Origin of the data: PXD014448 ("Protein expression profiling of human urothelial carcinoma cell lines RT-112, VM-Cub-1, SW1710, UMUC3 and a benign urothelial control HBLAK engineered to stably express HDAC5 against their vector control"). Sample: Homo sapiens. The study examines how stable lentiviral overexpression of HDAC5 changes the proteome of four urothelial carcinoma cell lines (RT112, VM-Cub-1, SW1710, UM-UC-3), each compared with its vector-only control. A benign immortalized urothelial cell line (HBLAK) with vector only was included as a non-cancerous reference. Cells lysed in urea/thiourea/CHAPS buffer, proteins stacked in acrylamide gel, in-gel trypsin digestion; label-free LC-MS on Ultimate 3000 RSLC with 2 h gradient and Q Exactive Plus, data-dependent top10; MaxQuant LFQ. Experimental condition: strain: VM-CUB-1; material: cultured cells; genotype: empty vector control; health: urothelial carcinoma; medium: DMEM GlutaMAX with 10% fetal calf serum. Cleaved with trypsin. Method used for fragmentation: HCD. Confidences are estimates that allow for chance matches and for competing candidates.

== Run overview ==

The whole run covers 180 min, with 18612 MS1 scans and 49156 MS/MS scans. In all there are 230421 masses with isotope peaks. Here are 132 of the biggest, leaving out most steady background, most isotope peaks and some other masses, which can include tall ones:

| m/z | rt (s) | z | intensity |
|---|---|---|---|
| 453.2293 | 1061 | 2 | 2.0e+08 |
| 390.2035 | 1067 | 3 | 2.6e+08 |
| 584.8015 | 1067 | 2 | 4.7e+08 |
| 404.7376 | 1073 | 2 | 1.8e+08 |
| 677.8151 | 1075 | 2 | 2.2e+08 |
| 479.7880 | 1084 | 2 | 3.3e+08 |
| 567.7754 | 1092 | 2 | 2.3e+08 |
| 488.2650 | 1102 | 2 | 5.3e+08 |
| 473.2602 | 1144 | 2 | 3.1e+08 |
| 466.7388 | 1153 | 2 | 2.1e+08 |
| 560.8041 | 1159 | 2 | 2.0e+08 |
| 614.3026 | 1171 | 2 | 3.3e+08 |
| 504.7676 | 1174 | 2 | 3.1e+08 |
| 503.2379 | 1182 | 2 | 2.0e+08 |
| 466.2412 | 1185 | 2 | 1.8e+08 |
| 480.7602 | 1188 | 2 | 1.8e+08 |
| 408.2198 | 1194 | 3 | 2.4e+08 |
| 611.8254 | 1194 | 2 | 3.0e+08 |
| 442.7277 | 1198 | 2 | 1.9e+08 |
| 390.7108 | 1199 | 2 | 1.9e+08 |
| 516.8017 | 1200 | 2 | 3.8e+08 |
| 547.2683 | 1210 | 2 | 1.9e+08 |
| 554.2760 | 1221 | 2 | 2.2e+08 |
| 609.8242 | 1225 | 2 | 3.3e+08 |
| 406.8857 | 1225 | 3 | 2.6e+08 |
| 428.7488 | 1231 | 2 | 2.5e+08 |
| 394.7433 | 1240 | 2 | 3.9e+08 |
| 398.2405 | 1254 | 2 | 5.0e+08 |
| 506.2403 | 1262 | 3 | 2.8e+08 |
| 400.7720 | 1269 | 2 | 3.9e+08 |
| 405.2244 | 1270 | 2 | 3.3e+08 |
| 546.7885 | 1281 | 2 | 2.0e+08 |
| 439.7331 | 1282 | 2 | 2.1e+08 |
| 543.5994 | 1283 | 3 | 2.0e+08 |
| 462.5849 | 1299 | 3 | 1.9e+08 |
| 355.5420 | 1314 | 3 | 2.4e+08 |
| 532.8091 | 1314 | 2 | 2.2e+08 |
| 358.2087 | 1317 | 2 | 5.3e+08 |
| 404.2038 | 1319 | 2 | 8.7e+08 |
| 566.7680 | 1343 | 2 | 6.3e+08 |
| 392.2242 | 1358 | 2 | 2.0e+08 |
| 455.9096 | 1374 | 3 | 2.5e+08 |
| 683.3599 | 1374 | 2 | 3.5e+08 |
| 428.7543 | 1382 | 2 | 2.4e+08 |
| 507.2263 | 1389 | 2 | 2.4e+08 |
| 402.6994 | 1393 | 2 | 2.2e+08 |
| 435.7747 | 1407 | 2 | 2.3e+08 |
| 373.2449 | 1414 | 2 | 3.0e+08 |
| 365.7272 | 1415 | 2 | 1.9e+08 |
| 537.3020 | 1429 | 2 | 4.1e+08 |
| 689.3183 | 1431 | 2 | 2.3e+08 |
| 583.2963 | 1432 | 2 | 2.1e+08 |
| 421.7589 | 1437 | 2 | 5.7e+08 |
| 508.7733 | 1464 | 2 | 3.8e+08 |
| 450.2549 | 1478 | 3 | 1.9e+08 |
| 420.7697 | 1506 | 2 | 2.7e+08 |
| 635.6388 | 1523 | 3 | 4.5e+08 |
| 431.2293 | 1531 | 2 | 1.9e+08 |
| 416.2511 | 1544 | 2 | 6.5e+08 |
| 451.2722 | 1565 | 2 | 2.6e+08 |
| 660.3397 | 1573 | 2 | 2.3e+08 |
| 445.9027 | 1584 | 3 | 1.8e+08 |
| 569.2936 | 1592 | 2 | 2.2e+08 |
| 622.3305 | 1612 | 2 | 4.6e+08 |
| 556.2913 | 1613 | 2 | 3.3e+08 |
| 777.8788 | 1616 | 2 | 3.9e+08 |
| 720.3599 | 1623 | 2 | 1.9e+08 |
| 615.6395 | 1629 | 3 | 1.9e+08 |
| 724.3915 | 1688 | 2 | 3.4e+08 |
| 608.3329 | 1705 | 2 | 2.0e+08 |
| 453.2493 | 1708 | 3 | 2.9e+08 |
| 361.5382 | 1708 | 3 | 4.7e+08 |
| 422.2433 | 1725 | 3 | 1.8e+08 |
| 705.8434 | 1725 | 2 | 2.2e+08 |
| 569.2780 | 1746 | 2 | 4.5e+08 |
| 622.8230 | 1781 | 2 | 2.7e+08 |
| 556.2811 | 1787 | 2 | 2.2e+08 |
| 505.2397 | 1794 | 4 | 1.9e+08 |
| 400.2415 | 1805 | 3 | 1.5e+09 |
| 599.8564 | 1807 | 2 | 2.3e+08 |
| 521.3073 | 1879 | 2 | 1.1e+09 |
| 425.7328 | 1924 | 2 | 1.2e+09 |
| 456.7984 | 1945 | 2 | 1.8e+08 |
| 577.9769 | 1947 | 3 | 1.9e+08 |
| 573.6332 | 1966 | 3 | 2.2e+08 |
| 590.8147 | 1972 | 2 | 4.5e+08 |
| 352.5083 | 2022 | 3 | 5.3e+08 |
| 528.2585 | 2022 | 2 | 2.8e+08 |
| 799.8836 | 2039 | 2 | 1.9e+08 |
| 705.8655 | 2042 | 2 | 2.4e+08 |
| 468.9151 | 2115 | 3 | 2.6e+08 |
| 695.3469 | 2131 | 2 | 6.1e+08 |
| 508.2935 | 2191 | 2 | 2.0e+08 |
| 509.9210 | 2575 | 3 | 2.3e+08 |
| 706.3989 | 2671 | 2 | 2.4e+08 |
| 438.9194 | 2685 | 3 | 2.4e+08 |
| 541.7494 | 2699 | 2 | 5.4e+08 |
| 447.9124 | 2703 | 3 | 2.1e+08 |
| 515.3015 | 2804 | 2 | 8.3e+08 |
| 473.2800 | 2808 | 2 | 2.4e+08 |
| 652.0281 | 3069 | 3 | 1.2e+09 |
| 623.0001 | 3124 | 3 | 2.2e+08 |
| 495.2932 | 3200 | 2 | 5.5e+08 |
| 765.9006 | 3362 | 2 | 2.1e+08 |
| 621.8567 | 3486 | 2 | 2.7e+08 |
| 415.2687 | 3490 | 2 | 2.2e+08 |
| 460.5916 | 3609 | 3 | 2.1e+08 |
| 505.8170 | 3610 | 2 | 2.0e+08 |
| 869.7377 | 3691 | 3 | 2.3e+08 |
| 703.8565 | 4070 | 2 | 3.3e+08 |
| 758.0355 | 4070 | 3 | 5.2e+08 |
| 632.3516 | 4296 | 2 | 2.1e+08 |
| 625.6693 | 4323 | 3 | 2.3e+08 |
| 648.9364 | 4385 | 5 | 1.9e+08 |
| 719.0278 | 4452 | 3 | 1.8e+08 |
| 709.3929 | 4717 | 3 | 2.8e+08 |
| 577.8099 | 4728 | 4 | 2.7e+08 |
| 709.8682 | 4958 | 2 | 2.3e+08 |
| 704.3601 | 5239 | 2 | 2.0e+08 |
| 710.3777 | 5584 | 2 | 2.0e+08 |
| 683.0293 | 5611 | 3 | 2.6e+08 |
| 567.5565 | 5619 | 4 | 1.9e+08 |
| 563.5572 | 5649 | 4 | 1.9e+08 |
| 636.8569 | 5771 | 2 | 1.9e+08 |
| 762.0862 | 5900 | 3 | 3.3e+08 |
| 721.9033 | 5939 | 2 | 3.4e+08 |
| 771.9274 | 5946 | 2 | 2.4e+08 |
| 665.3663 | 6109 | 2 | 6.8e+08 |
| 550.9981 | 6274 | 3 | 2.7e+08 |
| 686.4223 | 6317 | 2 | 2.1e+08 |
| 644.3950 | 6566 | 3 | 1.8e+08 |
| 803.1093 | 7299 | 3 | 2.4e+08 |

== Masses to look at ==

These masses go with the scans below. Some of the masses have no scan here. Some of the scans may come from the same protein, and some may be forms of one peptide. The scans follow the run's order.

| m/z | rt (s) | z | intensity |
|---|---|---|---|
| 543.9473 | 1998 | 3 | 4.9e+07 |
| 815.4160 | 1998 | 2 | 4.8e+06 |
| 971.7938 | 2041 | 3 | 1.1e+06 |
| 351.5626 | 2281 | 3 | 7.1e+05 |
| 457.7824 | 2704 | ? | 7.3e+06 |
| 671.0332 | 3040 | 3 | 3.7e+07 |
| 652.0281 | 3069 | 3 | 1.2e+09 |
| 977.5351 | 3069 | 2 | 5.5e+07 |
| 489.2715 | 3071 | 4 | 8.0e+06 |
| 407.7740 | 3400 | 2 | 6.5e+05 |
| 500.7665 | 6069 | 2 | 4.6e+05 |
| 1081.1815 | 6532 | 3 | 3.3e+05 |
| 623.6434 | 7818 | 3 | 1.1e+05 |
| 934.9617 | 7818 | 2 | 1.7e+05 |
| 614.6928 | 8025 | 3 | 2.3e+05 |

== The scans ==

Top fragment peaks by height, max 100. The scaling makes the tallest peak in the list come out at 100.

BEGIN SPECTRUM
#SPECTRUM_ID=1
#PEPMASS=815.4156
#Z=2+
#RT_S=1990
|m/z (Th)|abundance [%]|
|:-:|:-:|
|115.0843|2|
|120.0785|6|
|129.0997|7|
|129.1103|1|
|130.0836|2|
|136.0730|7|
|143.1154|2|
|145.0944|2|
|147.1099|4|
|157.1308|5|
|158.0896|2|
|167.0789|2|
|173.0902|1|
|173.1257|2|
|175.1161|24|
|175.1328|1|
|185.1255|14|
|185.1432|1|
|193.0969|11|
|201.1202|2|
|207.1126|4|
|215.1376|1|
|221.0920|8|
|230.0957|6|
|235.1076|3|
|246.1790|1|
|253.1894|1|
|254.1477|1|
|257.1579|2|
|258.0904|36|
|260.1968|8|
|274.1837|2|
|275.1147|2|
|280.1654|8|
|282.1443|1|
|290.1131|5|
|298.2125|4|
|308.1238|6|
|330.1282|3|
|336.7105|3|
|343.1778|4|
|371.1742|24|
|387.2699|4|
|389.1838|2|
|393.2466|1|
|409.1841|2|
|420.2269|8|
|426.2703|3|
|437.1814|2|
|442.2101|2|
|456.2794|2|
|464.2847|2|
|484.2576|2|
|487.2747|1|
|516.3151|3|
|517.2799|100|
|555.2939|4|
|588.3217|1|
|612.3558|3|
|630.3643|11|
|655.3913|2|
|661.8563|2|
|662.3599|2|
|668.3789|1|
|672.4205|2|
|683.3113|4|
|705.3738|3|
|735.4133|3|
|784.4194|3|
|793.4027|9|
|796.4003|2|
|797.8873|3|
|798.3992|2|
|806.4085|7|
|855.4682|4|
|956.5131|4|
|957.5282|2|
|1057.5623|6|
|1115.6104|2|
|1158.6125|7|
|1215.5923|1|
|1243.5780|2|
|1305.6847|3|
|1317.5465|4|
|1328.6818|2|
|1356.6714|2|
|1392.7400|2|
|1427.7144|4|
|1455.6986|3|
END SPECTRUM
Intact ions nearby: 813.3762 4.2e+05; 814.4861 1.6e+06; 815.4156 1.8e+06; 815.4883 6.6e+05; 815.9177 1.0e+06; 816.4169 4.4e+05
Ion assignments: y1 = 175.1161, a2 = 193.0969, b2 = 221.0920, immonium Y = 136.0730, parent-18^2 = 806.4085, y10-17 = 1158.6125, b3 = 308.1238, immonium F = 120.0785, y9-17 = 1057.5623, b3-18 = 290.1131, a13 = 1427.7144, y8-17 = 956.5131, y3 = 387.2699, y7-17 = 855.4682, y12^2 = 705.3738, b13 = 1455.6986, y6-17 = 784.4194, y11-17 = 1305.6847, y4 = 516.3151, y1-17 = 158.0896, y5 = 672.4205, y2-17 = 257.1579, y11^2 isotope = 662.3599, b11 = 1243.5780, y5-17 = 655.3913, b4-18 = 437.1814, y2 = 274.1837, y11^2 = 661.8563, y10^2 = 588.3217, y8^2 = 487.2747
Suggested sequence: GYSFTTTAEREIVR
Conf.: almost certain

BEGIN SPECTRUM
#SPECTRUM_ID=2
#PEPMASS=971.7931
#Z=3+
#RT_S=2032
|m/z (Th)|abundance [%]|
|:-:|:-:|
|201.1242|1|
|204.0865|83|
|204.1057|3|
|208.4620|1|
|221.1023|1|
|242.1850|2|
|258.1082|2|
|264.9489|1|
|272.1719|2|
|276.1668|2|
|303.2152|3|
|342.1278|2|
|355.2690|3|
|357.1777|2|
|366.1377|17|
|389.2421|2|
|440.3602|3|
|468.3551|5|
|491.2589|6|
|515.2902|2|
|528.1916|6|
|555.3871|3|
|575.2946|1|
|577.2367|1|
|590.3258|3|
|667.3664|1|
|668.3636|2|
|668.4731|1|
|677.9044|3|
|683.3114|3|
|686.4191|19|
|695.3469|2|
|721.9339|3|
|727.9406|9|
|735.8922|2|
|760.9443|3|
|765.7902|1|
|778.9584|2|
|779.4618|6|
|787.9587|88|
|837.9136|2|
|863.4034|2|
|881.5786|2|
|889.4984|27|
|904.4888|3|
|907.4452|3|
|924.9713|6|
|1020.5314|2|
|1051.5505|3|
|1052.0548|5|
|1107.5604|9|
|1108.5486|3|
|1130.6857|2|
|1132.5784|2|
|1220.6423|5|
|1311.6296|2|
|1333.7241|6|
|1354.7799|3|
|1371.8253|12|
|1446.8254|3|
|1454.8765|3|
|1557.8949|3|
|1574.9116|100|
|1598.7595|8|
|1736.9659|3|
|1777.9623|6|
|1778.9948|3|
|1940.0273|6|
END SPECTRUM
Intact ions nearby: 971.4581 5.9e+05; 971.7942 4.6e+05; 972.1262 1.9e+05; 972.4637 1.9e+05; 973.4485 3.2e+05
Ion assignments: Y1 = 1574.9116, Y1^2 = 787.9587, HexNAc oxonium = 204.0865, Y2^2 = 889.4984, Y0^2 = 686.4191, HexHexNAc oxonium = 366.1377, Y0 = 1371.8253, Y3 = 1940.0273, y4 = 491.2589, Y2 = 1777.9623, Hex2HexNAc oxonium = 528.1916, Y4^2 isotope = 1052.0548, b4 = 468.3551, y5 = 590.3258, a4 = 440.3602, b3 = 355.2690, b5 = 555.3871, Y4^2 = 1051.5505, y8 = 904.4888, b2 = 242.1850, y2 = 276.1668, Y5^2 = 1132.5784, b8 = 881.5786, b6 = 668.4731, int. LS = 201.1242
Suggested sequence: KLLLSIN[Glycan:HexNAc2Hex7]VTNTR via the M+1 peak
Conf.: highly likely

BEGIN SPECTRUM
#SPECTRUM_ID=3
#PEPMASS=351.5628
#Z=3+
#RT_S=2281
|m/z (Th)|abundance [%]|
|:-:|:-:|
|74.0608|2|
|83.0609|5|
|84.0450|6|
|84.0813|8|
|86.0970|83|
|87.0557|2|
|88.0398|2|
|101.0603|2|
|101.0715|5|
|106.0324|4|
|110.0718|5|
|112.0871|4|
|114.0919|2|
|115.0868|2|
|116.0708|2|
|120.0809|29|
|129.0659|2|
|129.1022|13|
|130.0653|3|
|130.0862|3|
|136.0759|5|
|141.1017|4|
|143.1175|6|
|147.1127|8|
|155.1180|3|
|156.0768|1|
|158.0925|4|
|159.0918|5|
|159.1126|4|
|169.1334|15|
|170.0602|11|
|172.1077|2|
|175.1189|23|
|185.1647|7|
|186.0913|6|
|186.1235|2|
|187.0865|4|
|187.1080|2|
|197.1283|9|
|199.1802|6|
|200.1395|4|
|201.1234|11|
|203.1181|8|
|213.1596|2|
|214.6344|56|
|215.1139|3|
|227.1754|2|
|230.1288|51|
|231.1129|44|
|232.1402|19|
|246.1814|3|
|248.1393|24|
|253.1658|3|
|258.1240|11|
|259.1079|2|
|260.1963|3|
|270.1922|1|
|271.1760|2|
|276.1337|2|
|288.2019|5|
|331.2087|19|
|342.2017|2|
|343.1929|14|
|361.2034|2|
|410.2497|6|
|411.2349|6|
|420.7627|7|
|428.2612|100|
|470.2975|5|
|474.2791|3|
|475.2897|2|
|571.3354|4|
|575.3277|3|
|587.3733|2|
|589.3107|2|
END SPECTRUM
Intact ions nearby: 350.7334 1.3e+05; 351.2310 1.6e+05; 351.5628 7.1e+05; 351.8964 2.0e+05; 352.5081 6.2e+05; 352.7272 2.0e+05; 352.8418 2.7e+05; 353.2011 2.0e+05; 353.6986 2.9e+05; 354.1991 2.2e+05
Ion assignments: immonium L/I = 86.0970, y1 = 175.1189, y6^2 = 420.7627, a2 = 185.1647, y7^2 = 470.2975, y2 = 288.2019, immonium W = 159.0918, y4 = 571.3354, y1-17 = 158.0925, immonium R-17 = 112.0871, y3 = 474.2791, y2-17 = 271.1760, b2 = 213.1596, y2-18 = 270.1922
Suggested sequence: LVLRPWIR
Conf.: almost certain

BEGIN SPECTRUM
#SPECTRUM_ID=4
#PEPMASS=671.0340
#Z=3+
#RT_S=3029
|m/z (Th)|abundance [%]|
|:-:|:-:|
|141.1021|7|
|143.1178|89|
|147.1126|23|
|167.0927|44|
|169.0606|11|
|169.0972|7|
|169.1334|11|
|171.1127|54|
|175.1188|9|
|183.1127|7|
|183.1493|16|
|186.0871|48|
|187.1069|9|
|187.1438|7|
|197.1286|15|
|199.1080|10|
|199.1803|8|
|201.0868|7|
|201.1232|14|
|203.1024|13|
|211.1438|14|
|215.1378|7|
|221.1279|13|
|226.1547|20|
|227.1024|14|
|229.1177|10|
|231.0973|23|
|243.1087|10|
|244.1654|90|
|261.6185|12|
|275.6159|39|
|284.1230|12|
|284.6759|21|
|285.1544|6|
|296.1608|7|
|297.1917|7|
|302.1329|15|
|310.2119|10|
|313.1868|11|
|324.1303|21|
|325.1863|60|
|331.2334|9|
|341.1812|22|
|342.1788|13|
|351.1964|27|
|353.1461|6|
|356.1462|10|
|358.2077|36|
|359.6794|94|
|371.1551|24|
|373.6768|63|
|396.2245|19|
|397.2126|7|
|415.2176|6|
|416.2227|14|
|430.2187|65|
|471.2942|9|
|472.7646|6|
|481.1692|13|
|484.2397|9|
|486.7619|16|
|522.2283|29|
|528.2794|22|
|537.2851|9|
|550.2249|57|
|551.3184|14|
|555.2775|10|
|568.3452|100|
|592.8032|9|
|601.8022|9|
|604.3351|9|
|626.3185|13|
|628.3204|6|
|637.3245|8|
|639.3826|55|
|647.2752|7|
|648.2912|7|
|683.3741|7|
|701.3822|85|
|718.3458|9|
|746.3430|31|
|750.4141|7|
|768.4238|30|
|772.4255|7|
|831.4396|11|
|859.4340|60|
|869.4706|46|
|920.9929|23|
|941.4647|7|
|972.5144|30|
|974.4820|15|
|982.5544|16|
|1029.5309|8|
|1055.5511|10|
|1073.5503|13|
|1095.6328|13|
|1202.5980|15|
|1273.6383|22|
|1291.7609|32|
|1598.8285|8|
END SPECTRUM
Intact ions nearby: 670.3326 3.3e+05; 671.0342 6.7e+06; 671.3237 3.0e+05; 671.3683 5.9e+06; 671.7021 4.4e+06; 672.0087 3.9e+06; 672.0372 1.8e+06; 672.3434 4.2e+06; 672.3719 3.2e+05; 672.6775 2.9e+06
Ion assignments: y5 = 568.3452, y2 = 244.1654, a2 = 143.1178, int. PLN = 325.1863, int. PEEH[Carbamidomethyl] = 550.2249, y6 = 639.3826, b2 = 171.1127, y8 = 869.4706, y3 = 358.2077, y12 = 1291.7609, int. PEEH[Carbamidomethyl]PV = 746.3430, y7 = 768.4238, y1 = 147.1126, y16^2 = 920.9929, y3-17 = 341.1812, y5^2 = 284.6759, y2-18 = 226.1547, int. APLN = 396.2245, y9 = 982.5544, int. TEA = 302.1329, y5-17 = 551.3184, y10 = 1095.6328, int. TEA-18 = 284.1230, int. PVL = 310.2119, int. PEE = 356.1462, y4 = 471.2942, b9 = 1029.5309, int. PEEH[Carbamidomethyl]P = 647.2752, y7-18 = 750.4141, int. LTEA = 415.2176
Suggested sequence: VAPEEH[Carbamidomethyl]PVLLTEAPLNPK
Conf.: about even

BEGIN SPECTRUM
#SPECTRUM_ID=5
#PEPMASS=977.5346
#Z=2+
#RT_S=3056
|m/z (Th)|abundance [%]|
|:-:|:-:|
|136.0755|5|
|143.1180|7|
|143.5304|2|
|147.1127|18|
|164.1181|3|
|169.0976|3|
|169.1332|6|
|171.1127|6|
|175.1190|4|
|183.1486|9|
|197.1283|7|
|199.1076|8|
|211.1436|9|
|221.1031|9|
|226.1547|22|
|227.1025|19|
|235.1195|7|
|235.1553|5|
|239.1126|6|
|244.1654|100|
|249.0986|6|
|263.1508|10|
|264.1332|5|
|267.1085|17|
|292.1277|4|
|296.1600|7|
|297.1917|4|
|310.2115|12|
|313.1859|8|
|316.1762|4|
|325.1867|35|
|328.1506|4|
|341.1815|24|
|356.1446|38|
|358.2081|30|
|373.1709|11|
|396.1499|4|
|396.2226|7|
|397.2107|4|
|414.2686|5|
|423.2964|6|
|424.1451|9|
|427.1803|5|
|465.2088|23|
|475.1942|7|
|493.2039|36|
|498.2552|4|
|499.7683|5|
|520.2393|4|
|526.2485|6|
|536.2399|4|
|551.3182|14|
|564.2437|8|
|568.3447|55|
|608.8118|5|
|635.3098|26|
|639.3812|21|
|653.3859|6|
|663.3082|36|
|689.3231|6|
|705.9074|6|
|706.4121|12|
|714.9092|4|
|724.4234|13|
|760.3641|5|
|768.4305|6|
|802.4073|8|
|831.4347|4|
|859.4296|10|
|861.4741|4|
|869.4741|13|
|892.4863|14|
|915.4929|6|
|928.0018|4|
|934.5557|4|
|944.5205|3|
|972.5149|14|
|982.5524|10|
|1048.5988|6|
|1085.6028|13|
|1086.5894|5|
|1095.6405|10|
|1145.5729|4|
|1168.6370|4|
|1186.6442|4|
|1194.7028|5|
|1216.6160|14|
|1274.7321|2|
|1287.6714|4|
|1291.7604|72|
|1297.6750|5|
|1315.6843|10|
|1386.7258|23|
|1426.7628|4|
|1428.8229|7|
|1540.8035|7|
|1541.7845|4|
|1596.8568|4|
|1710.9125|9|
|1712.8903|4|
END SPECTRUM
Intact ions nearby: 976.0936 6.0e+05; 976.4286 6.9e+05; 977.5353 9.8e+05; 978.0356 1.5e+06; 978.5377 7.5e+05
Ion assignments: y2 = 244.1654, y12 = 1291.7604, y5 = 568.3447, int. PEE = 356.1446, b6 = 663.3082, int. PEEH = 493.2039, int. PLN = 325.1867, y3 = 358.2081, a6 = 635.3098, y3-17 = 341.1815, b13 = 1386.7258, y2-18 = 226.1547, y6 = 639.3812, int. PE = 227.1025, y1 = 147.1127, int. EH = 267.1085, y16^2 = 892.4863, y5-17 = 551.3182, b9 = 972.5149, y8 = 869.4741, b10 = 1085.6028, int. PVL = 310.2115, b12 = 1315.6843, y9 = 982.5524, b8 = 859.4296, y10 = 1095.6405, int. PL-28 = 183.1486, int. PL = 211.1436, b16 = 1710.9125, int. PE-28 = 199.1076, int. PV = 197.1283, y13 = 1428.8229, int. APLN = 396.2226, a2 = 143.1180, int. HP = 235.1195, y7 = 768.4305, int. PVLLTE = 653.3859, y13-18^2 = 705.9074, int. EH-28 = 239.1126, b5 = 526.2485, int. EH-18 = 249.0986, int. PEEHPV = 689.3231, int. PVLL = 423.2964, int. PV-28 = 169.1332, b2 = 171.1127, b7 = 760.3641, b12-18 = 1297.6750, int. APEE = 427.1803, y11 = 1194.7028, y13^2 = 714.9092, b11 = 1186.6442, b15 = 1596.8568, b11-18 = 1168.6370, int. EEH = 396.1499, a5 = 498.2552, b4 = 397.2107, y17^2 = 928.0018, a8 = 831.4347, a9 = 944.5205, int. AP = 169.0976, y12-17 = 1274.7321
Suggested sequence: VAPEEHPVLLTEAPLNPK
Conf.: almost certain

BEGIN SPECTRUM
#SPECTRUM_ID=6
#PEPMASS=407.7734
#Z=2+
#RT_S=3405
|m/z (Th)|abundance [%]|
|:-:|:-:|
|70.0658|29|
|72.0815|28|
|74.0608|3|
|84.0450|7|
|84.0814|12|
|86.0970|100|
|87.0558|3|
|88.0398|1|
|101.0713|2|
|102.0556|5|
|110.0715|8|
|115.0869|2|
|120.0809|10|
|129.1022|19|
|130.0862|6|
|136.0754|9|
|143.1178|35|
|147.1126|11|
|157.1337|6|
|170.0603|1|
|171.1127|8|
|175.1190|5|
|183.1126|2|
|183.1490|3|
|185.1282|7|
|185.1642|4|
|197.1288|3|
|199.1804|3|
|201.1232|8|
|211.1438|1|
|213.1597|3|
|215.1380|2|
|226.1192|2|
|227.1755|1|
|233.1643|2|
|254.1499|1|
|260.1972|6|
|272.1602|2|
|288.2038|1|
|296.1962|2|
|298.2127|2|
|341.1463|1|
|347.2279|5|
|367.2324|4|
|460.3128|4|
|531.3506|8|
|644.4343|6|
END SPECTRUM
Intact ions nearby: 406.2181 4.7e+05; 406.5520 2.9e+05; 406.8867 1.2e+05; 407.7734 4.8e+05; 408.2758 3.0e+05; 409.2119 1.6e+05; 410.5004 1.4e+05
Ion assignments: immonium L/I = 86.0970, a2 = 143.1178, y1-18 = 129.1022, immonium K-17 = 84.0814, y1 = 147.1126, int. LS = 201.1232, y5 = 531.3506, b2 = 171.1127, int. LA = 185.1282, int. LA-28 = 157.1337, y1-17 = 130.0862, y2 = 260.1972, y6 = 644.4343, y3 = 347.2279, y4 = 460.3128, int. LL-28 = 199.1804, int. LS-18 = 183.1126, int. ALS = 272.1602, int. LLA = 298.2127, int. ALS-18 = 254.1499, int. LL = 227.1755
Suggested sequence: GLLALSLK
Conf.: almost certain

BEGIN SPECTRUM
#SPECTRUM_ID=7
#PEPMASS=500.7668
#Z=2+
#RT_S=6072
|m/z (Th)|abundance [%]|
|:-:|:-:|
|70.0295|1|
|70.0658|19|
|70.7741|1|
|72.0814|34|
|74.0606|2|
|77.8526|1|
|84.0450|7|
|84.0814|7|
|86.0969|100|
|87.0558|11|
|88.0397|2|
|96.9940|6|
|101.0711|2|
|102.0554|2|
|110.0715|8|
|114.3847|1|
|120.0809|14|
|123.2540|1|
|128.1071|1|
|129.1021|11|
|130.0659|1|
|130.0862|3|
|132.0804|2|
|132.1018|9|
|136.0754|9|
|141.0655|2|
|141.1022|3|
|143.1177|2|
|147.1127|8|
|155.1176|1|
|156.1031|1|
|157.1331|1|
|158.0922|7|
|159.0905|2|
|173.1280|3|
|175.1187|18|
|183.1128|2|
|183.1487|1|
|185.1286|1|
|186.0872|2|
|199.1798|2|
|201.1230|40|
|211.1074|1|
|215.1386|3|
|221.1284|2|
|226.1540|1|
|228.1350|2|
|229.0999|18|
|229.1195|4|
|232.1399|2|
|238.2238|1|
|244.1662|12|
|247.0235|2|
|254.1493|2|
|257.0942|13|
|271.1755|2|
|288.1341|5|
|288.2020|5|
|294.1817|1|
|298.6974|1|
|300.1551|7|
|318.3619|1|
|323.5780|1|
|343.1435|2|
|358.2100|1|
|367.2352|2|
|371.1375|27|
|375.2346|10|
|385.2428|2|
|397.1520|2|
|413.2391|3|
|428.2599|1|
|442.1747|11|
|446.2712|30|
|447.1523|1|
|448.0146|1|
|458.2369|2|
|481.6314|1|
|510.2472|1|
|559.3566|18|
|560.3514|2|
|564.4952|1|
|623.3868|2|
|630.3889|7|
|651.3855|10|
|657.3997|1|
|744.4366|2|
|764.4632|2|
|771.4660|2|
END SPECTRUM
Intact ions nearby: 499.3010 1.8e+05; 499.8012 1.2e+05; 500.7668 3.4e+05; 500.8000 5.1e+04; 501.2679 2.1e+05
Ion assignments: immonium L/I = 86.0969, int. SL = 201.1230, y4 = 446.2712, b3 = 371.1375, y1 = 175.1187, a2 = 229.0999, y5 = 559.3566, b2 = 257.0942, b4 = 442.1747, immonium N = 87.0558, y3 = 375.2346, y1-17 = 158.0922, y6 = 630.3889, y2 = 288.2020, int. SL-28 = 173.1280, int. SL-18 = 183.1128, int. LN = 228.1350, y2-17 = 271.1755, int. NA = 186.0872, a3 = 343.1435, int. LASL = 385.2428, y7 = 744.4366, y3-17 = 358.2100, int. AL = 185.1286, int. AL-28 = 157.1331, y4-18 = 428.2599
Suggested sequence: C[Pyro-carbamidomethyl]LNALASLR
Conf.: more likely than not

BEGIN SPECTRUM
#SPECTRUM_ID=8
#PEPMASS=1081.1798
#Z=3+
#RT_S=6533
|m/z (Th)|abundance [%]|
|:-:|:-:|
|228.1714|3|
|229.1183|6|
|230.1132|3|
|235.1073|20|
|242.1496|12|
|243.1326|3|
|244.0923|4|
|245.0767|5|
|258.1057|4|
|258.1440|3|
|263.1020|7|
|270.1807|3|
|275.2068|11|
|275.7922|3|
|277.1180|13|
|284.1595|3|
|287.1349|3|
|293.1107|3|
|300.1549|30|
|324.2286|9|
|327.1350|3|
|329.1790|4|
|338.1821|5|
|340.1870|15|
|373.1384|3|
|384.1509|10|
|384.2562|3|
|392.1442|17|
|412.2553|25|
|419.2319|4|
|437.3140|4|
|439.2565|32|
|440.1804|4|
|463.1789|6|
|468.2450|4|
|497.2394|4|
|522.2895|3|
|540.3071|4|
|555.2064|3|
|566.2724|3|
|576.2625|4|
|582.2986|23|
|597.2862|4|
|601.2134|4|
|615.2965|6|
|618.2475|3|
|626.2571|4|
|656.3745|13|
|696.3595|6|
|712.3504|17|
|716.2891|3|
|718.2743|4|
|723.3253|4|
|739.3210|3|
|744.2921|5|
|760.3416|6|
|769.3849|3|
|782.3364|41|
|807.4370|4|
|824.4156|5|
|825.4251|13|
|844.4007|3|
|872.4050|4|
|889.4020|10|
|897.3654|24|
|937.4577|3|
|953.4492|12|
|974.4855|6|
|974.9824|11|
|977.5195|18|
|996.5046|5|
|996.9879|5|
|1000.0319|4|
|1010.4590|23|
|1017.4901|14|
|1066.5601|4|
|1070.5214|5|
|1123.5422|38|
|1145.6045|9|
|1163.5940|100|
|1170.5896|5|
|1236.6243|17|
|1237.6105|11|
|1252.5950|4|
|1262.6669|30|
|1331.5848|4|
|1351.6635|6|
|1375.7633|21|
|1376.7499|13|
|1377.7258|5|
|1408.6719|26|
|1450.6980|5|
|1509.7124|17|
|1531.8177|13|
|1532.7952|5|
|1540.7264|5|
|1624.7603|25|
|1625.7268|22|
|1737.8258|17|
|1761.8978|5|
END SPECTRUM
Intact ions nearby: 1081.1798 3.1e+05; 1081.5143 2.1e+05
Ion assignments: y9 = 1163.5940, int. VPLE = 439.2565, b3 = 300.1549, y10 = 1262.6669, y9^2 = 582.2986, y11 = 1375.7633, int. DFE = 392.1442, int. PLE = 340.1870, y13 = 1531.8177, y6 isotope = 825.4251, y7 = 953.4492, y2 = 275.2068, y9-18 = 1145.6045, y5 = 696.3595, y6 = 824.4156, y15 = 1761.8978, int. YGYL = 497.2394, y8 = 1066.5601, int. PLEQ = 468.2450, b5 = 576.2625, int. FEY = 440.1804, int. PLEQE = 597.2862, y16-17^2 = 937.4577, int. GVI = 270.1807, int. DFEY = 555.2064, b6 = 739.3210, y4^2 = 284.1595
Suggested sequence: AIDFEYYGYLDEDDGVIVPLEQEYEKK via the M+1 peak
Conf.: almost certain

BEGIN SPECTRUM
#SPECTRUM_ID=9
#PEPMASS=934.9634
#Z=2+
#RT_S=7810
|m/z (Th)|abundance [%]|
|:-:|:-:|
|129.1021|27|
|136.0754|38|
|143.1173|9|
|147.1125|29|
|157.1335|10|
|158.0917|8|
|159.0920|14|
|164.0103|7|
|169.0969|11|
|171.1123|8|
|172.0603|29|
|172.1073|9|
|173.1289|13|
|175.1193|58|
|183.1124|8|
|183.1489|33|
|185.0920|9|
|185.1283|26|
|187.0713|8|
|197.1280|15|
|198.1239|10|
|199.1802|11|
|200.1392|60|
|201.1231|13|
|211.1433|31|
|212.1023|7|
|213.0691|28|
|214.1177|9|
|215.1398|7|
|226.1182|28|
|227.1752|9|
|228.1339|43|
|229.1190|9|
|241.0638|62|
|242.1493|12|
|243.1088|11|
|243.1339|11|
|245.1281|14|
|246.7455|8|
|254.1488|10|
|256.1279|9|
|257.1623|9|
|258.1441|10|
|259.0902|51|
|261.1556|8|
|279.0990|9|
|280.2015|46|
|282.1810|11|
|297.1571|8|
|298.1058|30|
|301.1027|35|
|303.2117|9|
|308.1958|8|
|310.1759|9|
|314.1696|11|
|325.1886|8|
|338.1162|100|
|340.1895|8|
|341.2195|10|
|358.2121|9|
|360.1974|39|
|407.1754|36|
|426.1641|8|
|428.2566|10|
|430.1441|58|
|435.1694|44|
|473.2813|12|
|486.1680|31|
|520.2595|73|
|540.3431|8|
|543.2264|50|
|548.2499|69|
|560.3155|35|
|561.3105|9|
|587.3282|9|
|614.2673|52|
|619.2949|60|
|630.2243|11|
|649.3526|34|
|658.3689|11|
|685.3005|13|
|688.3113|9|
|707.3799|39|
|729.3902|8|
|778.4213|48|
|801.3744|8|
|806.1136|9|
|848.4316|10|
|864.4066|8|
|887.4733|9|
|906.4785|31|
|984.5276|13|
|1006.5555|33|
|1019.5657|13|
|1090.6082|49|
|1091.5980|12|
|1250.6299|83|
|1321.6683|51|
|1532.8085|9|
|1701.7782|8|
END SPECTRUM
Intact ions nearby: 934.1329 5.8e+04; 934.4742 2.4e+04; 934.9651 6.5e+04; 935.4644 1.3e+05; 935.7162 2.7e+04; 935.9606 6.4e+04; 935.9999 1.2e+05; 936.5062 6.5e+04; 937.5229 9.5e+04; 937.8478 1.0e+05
Ion assignments: b3 = 338.1162, y11 = 1250.6299, a5 = 520.2595, b5 = 548.2499, b2 = 241.0638, b6 = 619.2949, y1 = 175.1193, y12 = 1321.6683, y10 = 1090.6082, y7 = 778.4213, b4 = 435.1694, y6 = 707.3799, y3 = 360.1974, a4 = 407.1754, y5 = 560.3155, y8 = 906.4785, a2 = 213.0691, y9 = 1019.5657, y4 = 473.2813, int. PLA = 282.1810, int. SLG = 258.1441, y1-17 = 158.0917, int. PPL = 308.1958
Suggested sequence: C[Pyro-carbamidomethyl]PPPLAC[Carbamidomethyl]ALQAFSLGQR
Conf.: more likely than not

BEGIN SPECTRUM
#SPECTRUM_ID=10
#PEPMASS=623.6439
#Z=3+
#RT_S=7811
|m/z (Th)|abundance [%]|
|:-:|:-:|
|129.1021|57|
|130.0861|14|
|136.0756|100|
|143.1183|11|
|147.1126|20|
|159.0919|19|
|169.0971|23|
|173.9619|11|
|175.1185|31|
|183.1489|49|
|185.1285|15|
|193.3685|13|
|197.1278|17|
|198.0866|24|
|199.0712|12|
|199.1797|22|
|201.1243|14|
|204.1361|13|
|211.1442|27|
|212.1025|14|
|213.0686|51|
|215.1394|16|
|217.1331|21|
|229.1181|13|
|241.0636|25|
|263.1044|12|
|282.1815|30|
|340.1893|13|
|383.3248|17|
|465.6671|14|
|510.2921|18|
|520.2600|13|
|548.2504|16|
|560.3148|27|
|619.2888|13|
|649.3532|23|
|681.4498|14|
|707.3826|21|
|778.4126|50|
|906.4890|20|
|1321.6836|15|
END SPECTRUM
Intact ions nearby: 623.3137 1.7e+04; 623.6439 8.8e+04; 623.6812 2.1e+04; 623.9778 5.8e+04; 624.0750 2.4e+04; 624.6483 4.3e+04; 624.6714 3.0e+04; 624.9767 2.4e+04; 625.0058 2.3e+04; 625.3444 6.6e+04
Ion assignments: a2 = 213.0686, y7 = 778.4126, y1 = 175.1185, int. PLA = 282.1815, y5 = 560.3148, b2 = 241.0636, y6 = 707.3826, y8 = 906.4890, y9^2 = 510.2921, b5 = 548.2504, y12 = 1321.6836, a5 = 520.2600, b6 = 619.2888
Suggested sequence: C[Pyro-carbamidomethyl]PPPLAC[Carbamidomethyl]ALQAFSLGQR
Conf.: more likely than not

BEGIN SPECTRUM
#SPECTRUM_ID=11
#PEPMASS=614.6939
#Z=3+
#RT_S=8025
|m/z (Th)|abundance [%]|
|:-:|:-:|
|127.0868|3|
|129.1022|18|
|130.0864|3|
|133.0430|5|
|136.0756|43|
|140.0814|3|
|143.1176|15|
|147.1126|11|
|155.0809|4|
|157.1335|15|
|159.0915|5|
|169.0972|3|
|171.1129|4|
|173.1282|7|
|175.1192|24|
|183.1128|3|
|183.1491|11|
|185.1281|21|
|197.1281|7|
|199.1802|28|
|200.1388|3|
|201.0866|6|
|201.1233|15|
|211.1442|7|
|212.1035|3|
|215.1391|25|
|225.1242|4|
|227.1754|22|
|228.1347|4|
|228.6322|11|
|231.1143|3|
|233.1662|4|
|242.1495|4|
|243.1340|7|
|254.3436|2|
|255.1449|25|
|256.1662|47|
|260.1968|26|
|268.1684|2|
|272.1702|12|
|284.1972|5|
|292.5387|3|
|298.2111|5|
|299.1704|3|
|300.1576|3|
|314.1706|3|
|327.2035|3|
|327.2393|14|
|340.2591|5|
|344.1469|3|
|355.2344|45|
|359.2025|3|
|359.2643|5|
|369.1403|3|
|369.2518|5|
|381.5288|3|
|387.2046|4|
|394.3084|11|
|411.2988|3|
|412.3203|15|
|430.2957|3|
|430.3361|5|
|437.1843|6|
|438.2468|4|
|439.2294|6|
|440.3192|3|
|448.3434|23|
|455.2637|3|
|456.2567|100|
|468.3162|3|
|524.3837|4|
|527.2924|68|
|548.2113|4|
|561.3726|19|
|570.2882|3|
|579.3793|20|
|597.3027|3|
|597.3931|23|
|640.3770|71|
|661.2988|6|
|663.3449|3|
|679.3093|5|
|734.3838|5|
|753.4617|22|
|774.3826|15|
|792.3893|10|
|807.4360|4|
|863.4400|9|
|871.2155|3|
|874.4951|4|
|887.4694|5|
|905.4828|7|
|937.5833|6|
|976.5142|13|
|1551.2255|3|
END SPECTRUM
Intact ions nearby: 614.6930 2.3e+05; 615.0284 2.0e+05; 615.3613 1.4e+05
Ion assignments: y4 = 456.2567, y6 = 640.3770, y5 = 527.2924, immonium Y = 136.0756, int. LL-28 = 199.1802, a2 = 215.1391, y2-17 = 255.1449, y1 = 175.1192, int. LL = 227.1754, y7 = 753.4617, int. LA = 185.1281, int. LA-28 = 157.1335, b6-18 = 774.3826, b8 = 976.5142, y2 = 272.1702, y4^2 = 228.6322, b6 = 792.3893, b2 = 243.1340, b7 = 905.4828, y4-17 = 439.2294, y9 = 937.5833, b5-18 = 661.2988, int. LYC[Carbamidomethyl] = 437.1843, b7-18 = 887.4694, immonium C(cam) = 133.0430, int. LLL = 340.2591, int. LLA = 298.2111, b5 = 679.3093, y4-18 = 438.2468, int. C[Carbamidomethyl]LL = 387.2046, b4-18 = 548.2113, b2-18 = 225.1242, int. LLLA = 411.2988, y3 = 359.2025, int. AP = 169.0972
Suggested sequence: ELYC[Carbamidomethyl]LLLALLLAPSPR
Conf.: almost certain

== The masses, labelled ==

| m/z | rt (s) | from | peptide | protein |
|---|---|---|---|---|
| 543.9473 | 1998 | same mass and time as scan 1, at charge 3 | GYSFTTTAEREIVR | ACTG1 (or a close relative) |
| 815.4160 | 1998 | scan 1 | GYSFTTTAEREIVR | ACTG1 (or a close relative) |
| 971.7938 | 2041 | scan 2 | KLLLSIN[Glycan:HexNAc2Hex7]VTNTR via the M+1 peak | ITGA3 |
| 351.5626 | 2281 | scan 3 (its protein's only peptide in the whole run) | LVLRPWIR | ACD (rests on one peptide) |
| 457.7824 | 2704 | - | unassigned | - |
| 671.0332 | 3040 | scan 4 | VAPEEH[Carbamidomethyl]PVLLTEAPLNPK (uncertain) | ACTG1 (or a close relative), if the peptide is right |
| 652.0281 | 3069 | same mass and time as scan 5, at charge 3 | VAPEEHPVLLTEAPLNPK | ACTG1 (or a close relative) |
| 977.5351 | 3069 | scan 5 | VAPEEHPVLLTEAPLNPK | ACTG1 (or a close relative) |
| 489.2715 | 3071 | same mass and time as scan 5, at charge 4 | VAPEEHPVLLTEAPLNPK | ACTG1 (or a close relative) |
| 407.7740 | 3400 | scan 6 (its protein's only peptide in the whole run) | GLLALSLK | SYTL1 (rests on one peptide) |
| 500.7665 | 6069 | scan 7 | C[Pyro-carbamidomethyl]LNALASLR (uncertain) | STRBP, if the peptide is right |
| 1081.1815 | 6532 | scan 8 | AIDFEYYGYLDEDDGVIVPLEQEYEKK via the M+1 peak | ISY1 |
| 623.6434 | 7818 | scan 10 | C[Pyro-carbamidomethyl]PPPLAC[Carbamidomethyl]ALQAFSLGQR (uncertain) | PELP1, if the peptide is right |
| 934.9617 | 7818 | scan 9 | C[Pyro-carbamidomethyl]PPPLAC[Carbamidomethyl]ALQAFSLGQR (uncertain) | PELP1, if the peptide is right |
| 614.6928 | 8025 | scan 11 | ELYC[Carbamidomethyl]LLLALLLAPSPR | PELP1 |

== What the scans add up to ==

- Scans 1 and 5: 2 peptides of Actin, cytoplasmic 2 (ACTG1, P63261). These scans cover residues 96-113 and 197-210 of its 375 residues. Each could also come from a close relative. Scan 4 may belong here too.